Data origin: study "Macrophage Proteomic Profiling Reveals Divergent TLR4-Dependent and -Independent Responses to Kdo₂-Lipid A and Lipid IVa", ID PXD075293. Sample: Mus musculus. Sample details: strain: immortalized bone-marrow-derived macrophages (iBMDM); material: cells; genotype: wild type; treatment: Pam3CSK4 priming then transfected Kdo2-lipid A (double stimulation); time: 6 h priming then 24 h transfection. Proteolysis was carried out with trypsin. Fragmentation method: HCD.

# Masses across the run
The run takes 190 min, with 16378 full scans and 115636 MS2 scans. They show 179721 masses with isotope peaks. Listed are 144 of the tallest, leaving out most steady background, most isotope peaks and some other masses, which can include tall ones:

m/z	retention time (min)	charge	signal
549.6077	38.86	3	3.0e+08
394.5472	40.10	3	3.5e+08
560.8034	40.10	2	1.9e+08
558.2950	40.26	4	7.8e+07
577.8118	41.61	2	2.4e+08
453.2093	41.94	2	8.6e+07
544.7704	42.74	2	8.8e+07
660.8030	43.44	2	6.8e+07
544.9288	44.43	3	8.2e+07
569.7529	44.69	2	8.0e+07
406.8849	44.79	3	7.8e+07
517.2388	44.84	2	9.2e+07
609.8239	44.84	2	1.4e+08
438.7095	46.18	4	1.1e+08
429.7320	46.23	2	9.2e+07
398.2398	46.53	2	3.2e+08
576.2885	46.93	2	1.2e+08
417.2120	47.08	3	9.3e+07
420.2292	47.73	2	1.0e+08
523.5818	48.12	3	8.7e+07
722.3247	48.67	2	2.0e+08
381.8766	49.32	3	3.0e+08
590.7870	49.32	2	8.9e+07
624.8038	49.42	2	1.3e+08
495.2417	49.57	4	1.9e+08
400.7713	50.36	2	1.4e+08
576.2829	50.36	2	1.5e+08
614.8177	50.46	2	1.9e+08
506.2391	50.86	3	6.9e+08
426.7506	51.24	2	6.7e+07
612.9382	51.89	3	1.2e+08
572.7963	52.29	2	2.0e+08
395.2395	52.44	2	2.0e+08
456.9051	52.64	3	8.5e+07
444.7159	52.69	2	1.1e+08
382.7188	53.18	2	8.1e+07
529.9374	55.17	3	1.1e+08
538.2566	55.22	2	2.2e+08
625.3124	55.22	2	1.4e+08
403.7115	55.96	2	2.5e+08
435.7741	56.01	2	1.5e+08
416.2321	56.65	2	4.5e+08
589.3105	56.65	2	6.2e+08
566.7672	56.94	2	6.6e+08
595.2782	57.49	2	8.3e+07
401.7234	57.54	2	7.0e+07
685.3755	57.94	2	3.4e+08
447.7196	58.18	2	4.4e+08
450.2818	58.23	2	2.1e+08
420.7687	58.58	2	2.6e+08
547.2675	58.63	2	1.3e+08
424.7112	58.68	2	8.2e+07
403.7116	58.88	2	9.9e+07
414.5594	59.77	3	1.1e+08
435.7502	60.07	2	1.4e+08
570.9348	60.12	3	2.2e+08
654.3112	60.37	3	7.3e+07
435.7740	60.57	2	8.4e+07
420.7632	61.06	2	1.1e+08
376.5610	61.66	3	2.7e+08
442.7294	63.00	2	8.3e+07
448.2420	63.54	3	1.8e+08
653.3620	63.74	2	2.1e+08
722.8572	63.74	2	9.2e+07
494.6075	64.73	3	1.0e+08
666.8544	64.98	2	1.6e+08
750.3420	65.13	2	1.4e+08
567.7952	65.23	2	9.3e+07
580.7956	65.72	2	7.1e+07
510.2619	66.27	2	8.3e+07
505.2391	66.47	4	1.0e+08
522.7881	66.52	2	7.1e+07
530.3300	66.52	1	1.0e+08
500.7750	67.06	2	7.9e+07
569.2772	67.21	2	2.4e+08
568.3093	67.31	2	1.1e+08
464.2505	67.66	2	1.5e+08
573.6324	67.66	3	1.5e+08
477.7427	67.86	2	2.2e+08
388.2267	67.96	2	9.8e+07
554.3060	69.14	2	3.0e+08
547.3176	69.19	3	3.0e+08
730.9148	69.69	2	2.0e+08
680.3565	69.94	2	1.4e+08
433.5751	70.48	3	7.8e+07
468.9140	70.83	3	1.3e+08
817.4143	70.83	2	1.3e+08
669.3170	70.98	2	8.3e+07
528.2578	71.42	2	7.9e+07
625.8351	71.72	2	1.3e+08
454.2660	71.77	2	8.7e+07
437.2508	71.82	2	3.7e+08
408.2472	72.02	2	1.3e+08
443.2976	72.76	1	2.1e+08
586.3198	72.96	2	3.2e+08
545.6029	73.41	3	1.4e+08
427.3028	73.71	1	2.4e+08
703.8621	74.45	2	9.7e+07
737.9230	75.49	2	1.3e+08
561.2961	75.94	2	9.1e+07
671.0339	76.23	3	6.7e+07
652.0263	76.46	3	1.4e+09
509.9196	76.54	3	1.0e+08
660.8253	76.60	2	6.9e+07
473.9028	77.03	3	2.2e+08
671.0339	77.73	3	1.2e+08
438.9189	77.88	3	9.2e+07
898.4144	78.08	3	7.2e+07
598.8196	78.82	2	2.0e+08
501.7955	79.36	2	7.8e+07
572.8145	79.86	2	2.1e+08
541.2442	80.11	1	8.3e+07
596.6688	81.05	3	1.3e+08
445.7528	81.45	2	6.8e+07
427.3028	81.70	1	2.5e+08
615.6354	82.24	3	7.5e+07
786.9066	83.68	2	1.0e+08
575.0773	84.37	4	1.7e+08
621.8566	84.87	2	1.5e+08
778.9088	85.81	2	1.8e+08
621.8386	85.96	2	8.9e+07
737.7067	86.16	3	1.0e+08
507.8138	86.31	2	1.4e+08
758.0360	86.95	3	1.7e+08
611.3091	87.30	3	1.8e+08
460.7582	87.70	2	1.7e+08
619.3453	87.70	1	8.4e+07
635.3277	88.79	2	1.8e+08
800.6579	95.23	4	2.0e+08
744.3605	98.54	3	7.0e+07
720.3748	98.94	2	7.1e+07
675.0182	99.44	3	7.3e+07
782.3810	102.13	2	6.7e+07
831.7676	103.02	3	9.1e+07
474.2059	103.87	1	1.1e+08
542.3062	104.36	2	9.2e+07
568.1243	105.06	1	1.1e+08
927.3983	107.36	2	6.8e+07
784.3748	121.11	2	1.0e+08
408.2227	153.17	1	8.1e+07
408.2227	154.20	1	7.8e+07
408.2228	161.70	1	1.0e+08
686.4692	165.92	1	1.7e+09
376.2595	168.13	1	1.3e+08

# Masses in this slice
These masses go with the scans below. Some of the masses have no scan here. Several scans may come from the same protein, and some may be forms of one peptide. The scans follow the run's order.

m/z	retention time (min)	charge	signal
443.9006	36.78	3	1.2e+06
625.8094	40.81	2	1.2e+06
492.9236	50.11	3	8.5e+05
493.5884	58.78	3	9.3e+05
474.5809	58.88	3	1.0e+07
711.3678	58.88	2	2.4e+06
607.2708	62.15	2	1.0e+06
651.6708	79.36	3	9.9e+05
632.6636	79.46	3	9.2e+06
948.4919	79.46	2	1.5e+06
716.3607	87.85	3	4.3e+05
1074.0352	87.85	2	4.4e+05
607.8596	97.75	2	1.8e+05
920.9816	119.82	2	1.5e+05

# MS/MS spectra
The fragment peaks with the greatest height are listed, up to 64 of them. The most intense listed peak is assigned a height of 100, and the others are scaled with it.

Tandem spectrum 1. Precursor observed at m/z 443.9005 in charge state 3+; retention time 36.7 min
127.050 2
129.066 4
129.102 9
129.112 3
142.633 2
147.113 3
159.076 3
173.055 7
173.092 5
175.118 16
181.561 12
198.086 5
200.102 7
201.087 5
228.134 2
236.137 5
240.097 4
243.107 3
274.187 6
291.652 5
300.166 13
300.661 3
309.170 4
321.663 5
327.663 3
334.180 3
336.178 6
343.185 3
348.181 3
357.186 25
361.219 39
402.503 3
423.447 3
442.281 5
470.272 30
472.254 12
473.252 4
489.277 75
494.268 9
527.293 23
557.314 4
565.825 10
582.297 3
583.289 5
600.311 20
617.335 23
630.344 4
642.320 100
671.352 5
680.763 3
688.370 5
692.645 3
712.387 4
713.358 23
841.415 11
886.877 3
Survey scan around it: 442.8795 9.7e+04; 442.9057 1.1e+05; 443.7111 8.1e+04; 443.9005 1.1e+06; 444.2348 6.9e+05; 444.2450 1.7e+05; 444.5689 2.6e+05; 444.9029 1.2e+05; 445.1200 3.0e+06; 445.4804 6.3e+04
Ions assigned:
129.112 → a1
173.055 → int(GD)
173.092 → int(EA-CO)
175.118 → y1
200.102 → int(AQ)
201.087 → int(EA)
236.137 → y4-H2O++
274.187 → y2
300.166 → y5-H2O++
300.661 → y5-NH3++
309.170 → y5++
321.663 → b6++
336.178 → y6-NH3++
357.186 → b3
361.219 → y3
470.272 → b4
472.254 → y4-NH3
489.277 → y4
527.293 → b5
600.311 → y5-NH3
617.335 → y5
642.320 → b6
671.352 → y6-NH3
688.370 → y6
713.358 → b7
841.415 → b8
Proposed peptides:
1. REALGDAQQSVR: near certain, 99%
From: DnaJ homolog subfamily C member 7 (Dnajc7, Q9QYI3)

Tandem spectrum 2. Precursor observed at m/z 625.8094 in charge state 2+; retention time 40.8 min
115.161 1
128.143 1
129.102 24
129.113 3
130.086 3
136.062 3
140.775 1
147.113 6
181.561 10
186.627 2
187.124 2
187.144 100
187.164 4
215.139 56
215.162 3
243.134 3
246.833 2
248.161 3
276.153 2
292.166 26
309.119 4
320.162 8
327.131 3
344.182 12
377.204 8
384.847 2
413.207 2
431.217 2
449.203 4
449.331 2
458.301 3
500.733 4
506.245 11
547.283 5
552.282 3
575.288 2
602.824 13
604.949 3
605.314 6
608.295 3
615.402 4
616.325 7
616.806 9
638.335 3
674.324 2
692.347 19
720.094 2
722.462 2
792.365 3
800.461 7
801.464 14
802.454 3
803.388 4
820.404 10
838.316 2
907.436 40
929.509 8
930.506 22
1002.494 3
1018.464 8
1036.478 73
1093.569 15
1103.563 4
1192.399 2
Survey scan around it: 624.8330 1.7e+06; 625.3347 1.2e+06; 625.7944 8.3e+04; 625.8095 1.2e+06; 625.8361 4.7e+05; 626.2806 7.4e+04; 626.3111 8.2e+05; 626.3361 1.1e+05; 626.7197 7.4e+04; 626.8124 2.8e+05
Ions assigned:
129.102 → y1-H2O
130.086 → y1-NH3
147.113 → y1
187.144 → a2
215.139 → b2
243.134 → int(LE)
276.153 → y2
344.182 → b3
377.204 → y3
413.207 → b4-H2O
431.217 → b4
506.245 → y4
575.288 → y10++
605.314 → y5
616.806 → p-H2O++
692.347 → y6
803.388 → y7-NH3
820.404 → y7
907.436 → y8
1018.464 → y9-H2O
1036.478 → y9
Proposed peptides:
1. TLESQSVETEK: near certain, 99%
From: Notchless protein homolog 1 (Nle1, Q8VEJ4)

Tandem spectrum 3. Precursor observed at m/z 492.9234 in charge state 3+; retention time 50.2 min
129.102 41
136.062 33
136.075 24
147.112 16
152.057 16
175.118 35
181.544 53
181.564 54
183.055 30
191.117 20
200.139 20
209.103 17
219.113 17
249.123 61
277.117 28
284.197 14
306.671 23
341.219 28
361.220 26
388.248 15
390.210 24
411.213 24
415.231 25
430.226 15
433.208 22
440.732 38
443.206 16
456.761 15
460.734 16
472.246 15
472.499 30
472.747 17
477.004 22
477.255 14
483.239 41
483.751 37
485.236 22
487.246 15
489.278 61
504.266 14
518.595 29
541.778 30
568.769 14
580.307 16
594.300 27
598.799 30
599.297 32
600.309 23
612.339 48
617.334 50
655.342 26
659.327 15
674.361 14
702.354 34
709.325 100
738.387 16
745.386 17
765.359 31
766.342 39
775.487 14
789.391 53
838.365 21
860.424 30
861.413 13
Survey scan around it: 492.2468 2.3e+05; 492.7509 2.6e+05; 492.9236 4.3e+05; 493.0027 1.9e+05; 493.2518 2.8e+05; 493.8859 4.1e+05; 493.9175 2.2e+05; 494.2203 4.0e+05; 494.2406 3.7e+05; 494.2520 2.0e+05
Relative to scan 1, this peptide measures about 147.07 Da heavier. Recurring here: scan 1's y1, y3 and y4. Shifted by that mass: scan 1's b4 to 617.334 (b5 here), b5 to 674.361 (b6 here), b6 to 789.391 (b7 here), b7 to 860.424 (b8 here).
Ions assigned:
175.118 → y1
361.220 → y3
472.246 → y4-NH3
487.246 → p-NH3+++
489.278 → y4
600.309 → b5-NH3
617.334 → b5
674.361 → b6
789.391 → b7
860.424 → b8
Proposed peptides:
1. FREALGDAQQSVR: near certain, 99%
From: DnaJ homolog subfamily C member 7 (Dnajc7, Q9QYI3)

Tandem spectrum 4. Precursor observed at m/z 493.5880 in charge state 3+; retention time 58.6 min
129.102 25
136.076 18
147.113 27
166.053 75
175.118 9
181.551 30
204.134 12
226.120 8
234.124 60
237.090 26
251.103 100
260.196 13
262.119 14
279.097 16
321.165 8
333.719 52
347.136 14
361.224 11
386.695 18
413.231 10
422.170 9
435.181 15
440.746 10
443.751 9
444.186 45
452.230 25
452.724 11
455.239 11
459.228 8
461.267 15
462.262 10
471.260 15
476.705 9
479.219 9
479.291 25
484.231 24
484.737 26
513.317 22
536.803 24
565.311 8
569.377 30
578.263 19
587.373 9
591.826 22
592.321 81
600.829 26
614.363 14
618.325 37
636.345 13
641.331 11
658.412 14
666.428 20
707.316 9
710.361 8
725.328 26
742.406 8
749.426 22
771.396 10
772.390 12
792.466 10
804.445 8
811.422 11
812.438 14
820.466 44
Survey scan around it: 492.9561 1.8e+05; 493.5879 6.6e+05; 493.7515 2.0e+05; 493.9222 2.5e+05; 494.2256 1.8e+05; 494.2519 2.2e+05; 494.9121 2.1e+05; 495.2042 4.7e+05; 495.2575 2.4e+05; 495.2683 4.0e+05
Ions assigned:
129.102 → y1-H2O
136.076 → imm. Y
147.113 → y1
251.103 → a2
260.196 → y2
279.097 → b2
479.291 → y8++
536.803 → y9++
587.373 → y5
591.826 → y10-H2O++
592.321 → y10-NH3++
600.829 → y10++
658.412 → y6
Proposed peptides:
1. DYQDNK(+57.02)ADVILK: likely, 70%
From: Eukaryotic translation initiation factor 1A (Eif1a, Q60872) (or a close relative), if the peptide is right

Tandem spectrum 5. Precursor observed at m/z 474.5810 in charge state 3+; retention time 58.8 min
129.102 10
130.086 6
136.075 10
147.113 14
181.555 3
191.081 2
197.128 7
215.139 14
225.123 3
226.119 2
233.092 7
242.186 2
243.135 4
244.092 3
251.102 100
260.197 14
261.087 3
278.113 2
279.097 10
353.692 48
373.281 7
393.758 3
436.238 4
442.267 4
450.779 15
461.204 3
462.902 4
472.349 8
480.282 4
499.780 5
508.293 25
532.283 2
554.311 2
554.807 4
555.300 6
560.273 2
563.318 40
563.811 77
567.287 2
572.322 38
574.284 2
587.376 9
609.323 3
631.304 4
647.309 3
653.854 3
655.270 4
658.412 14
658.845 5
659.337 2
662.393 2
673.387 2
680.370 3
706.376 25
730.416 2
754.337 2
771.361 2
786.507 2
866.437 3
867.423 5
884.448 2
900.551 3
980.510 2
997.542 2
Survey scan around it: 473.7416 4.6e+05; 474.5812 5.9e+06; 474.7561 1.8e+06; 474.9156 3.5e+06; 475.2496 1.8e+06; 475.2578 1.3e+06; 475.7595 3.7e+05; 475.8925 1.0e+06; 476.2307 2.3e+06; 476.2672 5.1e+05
Ions assigned:
129.102 → y1-H2O
130.086 → y1-NH3
136.075 → imm. Y
147.113 → y1
242.186 → y2-H2O
244.092 → int(QD)
251.102 → a2
260.197 → y2
261.087 → b2-H2O
279.097 → b2
373.281 → y3
393.758 → y7++
436.238 → y11+++
442.267 → y8-NH3++
450.779 → y8++
472.349 → y4
499.780 → y9-NH3++
508.293 → y9++
563.318 → y10-H2O++
563.811 → y10-NH3++
572.322 → y10++
587.376 → y5
653.854 → y11++
658.412 → y6
786.507 → y7
900.551 → y8
Proposed peptides:
1. DYQDNKADVILK: near certain, 99%
From: Eukaryotic translation initiation factor 1A (Eif1a, Q60872) (or a close relative)

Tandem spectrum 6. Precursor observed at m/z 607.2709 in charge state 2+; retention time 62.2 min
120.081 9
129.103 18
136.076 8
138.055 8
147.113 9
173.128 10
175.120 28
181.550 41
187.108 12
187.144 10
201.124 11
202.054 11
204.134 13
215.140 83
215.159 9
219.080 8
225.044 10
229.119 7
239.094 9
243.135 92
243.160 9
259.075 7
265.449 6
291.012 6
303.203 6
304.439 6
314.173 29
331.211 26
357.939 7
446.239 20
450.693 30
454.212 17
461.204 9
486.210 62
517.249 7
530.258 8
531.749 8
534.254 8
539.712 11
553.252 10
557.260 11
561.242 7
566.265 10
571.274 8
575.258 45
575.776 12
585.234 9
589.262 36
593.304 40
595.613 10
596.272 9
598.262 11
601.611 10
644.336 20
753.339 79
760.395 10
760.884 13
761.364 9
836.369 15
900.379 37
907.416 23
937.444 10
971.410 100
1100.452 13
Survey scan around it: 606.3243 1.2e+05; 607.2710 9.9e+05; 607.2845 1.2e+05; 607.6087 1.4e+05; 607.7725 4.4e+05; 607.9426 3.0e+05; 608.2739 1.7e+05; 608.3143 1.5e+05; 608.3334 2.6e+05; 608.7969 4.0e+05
Ions assigned:
120.081 → imm. F
175.120 → y1
215.140 → a2
219.080 → int(AM(+15.99))
243.135 → b2
314.173 → b3
331.211 → y3
446.239 → y4
450.693 → y7++
454.212 → y8-CH4SO++
461.204 → b4
486.210 → y8++
593.304 → y5
598.262 → p-H2O++
753.339 → y6
900.379 → y7
907.416 → y8-CH4SO
971.410 → y8
1100.452 → y9
Proposed peptides:
1. LEAM(+15.99)C(+57.02)FDGVR: near certain, 99%
From: Eukaryotic translation initiation factor 1A (Eif1a, Q60872)

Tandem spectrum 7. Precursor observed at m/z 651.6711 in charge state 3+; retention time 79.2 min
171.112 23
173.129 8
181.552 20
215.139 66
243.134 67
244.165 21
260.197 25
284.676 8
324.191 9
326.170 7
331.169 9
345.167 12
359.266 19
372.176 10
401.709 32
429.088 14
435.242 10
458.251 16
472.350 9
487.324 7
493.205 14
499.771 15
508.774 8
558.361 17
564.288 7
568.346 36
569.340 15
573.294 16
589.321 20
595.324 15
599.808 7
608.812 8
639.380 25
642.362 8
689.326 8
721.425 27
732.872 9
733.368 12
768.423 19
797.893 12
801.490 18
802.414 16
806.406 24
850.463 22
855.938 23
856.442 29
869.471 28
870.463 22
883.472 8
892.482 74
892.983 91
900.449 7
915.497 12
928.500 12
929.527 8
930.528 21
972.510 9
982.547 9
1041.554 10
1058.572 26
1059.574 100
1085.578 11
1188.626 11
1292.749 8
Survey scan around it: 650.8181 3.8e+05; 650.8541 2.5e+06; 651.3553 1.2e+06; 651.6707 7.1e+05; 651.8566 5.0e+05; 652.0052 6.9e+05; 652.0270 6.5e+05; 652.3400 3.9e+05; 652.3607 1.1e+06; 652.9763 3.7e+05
Ions assigned:
215.139 → a2
243.134 → b2
244.165 → y4++
260.197 → y2
324.191 → b3-H2O
359.266 → y3
487.324 → y4
558.361 → y5
689.326 → b11-H2O++
721.425 → y6
732.872 → y12++
733.368 → y12++ 13C
797.893 → y13-NH3++
806.406 → y13++
850.463 → y7
855.938 → y14++
856.442 → y14++ 13C
900.449 → b7-H2O
Proposed peptides:
1. ELVFK(+57.02)EDGQEYAQVIK: toss-up, 40%
2. ELVFKE(+57.02)DGQEYAQVIK: long shot, 20%
3. ELVFKED(+57.02)GQEYAQVIK: long shot, 15%
From: Eukaryotic translation initiation factor 1A (Eif1a, Q60872) (or a close relative), if the peptide is right

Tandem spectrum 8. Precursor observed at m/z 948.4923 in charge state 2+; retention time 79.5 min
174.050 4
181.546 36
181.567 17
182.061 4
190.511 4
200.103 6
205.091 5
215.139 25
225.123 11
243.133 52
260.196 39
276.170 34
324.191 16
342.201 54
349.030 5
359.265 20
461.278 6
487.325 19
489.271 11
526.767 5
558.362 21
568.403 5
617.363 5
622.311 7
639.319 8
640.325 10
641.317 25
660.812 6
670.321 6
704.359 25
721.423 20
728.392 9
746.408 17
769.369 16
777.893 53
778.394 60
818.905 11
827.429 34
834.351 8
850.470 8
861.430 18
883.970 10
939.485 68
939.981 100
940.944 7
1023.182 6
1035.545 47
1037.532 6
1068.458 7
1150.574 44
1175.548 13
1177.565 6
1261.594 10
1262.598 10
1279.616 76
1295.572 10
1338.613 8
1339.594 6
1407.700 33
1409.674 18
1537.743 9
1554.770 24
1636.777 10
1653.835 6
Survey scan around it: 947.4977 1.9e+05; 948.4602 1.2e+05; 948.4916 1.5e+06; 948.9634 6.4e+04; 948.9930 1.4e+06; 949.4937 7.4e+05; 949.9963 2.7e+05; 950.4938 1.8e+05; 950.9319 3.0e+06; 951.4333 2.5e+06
Ions assigned:
200.103 → int(AQ)
215.139 → a2
225.123 → b2-H2O
243.133 → b2
260.196 → y2
276.170 → int(FK)
324.191 → b3-H2O
342.201 → b3
359.265 → y3
461.278 → a4
487.325 → y4
489.271 → b4
558.362 → y5
617.363 → b5
660.812 → b11-H2O++
704.359 → y12++
721.423 → y6
728.392 → b6-H2O
746.408 → b6
769.369 → b13++
777.893 → y13++
778.394 → y13++ 13C
818.905 → b14++
827.429 → y14++
850.470 → y7
861.430 → b7
883.970 → y15++
939.485 → p-H2O++
939.981 → p-NH3++
1035.545 → y9
1150.574 → y10
1175.548 → b10
1261.594 → y11-H2O
1262.598 → y11-NH3
1279.616 → y11
1338.613 → b11
1407.700 → y12
1409.674 → b12
1554.770 → y13
1636.777 → b14
1653.835 → y14
Proposed peptides:
1. ELVFKEDGQEYAQVIK: near certain, 99%
From: Eukaryotic translation initiation factor 1A (Eif1a, Q60872) (or a close relative)

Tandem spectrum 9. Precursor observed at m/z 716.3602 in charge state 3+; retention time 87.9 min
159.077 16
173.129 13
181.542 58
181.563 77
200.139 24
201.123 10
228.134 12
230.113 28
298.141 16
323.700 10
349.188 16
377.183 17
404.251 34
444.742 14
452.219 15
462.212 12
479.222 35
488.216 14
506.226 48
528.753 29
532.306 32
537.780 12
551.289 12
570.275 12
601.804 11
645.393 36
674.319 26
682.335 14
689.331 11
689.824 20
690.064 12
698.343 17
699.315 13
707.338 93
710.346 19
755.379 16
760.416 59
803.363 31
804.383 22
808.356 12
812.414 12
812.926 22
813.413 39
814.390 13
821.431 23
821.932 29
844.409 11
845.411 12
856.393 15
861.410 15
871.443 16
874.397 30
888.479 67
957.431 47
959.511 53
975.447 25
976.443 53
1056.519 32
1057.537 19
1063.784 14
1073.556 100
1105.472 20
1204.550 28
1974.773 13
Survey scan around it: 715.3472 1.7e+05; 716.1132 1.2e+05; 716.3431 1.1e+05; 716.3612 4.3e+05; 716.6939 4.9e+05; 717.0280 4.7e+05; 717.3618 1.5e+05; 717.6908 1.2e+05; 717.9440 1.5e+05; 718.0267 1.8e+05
Ions assigned:
159.077 → b2
173.129 → int(TV-CO)
201.123 → int(TV)
230.113 → b3
298.141 → int(EPA)
349.188 → a4
377.183 → b4
404.251 → y4
444.742 → y8++
488.216 → b5-H2O
506.226 → b5
532.306 → y5
645.393 → y6
674.319 → b7
710.346 → p-H2O+++
760.416 → y7
803.363 → b8
812.414 → y16-H2O++
812.926 → y16-NH3++
821.431 → y16++
821.932 → y16++ 13C
856.393 → b9-H2O
871.443 → y8-NH3
874.397 → b9
888.479 → y8
957.431 → b10-H2O
959.511 → y9
975.447 → b10
1056.519 → b11-H2O
1073.556 → y10
Proposed peptides:
1. TGAFEPAEATVNAQDLQGSLK: near certain, 99%
From: Notchless protein homolog 1 (Nle1, Q8VEJ4)

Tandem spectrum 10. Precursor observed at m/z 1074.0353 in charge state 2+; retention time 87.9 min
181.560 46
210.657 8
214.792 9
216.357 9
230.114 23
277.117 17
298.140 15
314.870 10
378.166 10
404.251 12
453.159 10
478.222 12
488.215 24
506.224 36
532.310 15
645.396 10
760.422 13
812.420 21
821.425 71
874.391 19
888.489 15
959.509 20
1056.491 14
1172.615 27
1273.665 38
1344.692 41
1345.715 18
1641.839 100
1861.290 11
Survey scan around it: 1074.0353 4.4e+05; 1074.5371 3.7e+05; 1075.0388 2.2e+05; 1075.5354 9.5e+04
Same neutral mass as scan 9, in a different charge state and at about the same time. Recurring here: that scan's b9, y4, y5, y6, y7, y8, y9 and y16++.
Ions assigned:
230.114 → b3
277.117 → int(FE)
298.140 → int(EPA)
404.251 → y4
488.215 → b5-H2O
506.224 → b5
532.310 → y5
645.396 → y6
760.422 → y7
812.420 → y16-H2O++
821.425 → y16++
874.391 → b9
888.489 → y8
959.509 → y9
1056.491 → b11-H2O
1172.615 → y11
1273.665 → y12
1344.692 → y13
1641.839 → y16
Proposed peptides:
1. TGAFEPAEATVNAQDLQGSLK: near certain, 99%
From: Notchless protein homolog 1 (Nle1, Q8VEJ4)

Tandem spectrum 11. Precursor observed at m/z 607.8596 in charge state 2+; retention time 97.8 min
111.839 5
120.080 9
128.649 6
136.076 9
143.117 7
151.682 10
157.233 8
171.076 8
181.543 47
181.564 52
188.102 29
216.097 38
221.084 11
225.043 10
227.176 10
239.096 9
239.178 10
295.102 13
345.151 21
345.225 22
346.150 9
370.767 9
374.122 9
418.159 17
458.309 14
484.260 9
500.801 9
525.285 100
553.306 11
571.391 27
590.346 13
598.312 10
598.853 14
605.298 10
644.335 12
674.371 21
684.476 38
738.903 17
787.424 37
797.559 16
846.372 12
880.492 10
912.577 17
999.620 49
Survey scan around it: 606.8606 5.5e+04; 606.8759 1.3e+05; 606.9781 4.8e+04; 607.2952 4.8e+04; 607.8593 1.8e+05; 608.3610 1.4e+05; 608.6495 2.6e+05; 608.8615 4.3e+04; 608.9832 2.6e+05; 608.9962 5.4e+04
Ions assigned:
188.102 → a2
216.097 → b2
345.225 → y3
418.159 → b4
458.309 → y4
571.391 → y5
598.853 → p-H2O++
684.476 → y6
797.559 → y7
999.620 → y9
Proposed peptides:
1. NTSDIILIGLR: near certain, 99%
From: Eukaryotic translation initiation factor 1A (Eif1a, Q60872)

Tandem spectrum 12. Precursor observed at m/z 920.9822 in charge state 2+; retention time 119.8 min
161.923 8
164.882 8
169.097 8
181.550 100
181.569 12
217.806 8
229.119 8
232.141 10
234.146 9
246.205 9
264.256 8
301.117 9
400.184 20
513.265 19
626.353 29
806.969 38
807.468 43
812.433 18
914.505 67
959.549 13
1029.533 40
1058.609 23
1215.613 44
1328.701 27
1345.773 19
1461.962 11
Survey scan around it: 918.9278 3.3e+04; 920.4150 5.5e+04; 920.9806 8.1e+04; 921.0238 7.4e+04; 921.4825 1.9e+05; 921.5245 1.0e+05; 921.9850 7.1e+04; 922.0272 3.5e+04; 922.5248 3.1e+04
Ions assigned:
232.141 → y2
301.117 → b3
400.184 → b4
513.265 → b5
626.353 → b6
812.433 → b7
914.505 → y9
1029.533 → y10
1215.613 → y11
1328.701 → y12
Proposed peptides:
1. N(+0.98)GQVLLWDPSTGLQVGR: very likely, 90%
From: Notchless protein homolog 1 (Nle1, Q8VEJ4)

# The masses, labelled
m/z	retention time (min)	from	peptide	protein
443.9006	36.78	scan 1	REALGDAQQSVR	Dnajc7
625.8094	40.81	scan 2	TLESQSVETEK	Nle1
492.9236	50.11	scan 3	FREALGDAQQSVR	Dnajc7
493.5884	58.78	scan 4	DYQDNK(+57.02)ADVILK (uncertain)	Eif1a (or a close relative), if the peptide is right
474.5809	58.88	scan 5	DYQDNKADVILK	Eif1a (or a close relative)
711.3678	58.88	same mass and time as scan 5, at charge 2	DYQDNKADVILK	Eif1a (or a close relative)
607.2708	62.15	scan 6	LEAM(+15.99)C(+57.02)FDGVR	Eif1a
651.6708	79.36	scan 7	ELVFK(+57.02)EDGQEYAQVIK (only a guess)	Eif1a (or a close relative), if the peptide is right
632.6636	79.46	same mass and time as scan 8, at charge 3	ELVFKEDGQEYAQVIK	Eif1a (or a close relative)
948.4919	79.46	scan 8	ELVFKEDGQEYAQVIK	Eif1a (or a close relative)
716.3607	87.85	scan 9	TGAFEPAEATVNAQDLQGSLK	Nle1
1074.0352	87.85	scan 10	TGAFEPAEATVNAQDLQGSLK	Nle1
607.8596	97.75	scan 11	NTSDIILIGLR	Eif1a
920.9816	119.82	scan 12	N(+0.98)GQVLLWDPSTGLQVGR	Nle1

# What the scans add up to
- Scans 1 and 3: 2 peptides of DnaJ homolog subfamily C member 7 (Dnajc7, Q9QYI3). These scans cover residues 78-90 of its 494 residues.
- Scans 2, 9, 10 and 12: 3 peptides of Notchless protein homolog 1 (Nle1, Q8VEJ4). These scans cover residues 76-86, 177-193 and 303-323 of its 485 residues.
- Scans 5, 6, 8 and 11: 4 peptides of Eukaryotic translation initiation factor 1A (Eif1a, Q60872). These scans cover residues 25-40, 47-56 and 72-94 of its 144 residues. 2 of the peptides could also come from a close relative. Scans 4 and 7 may belong here too.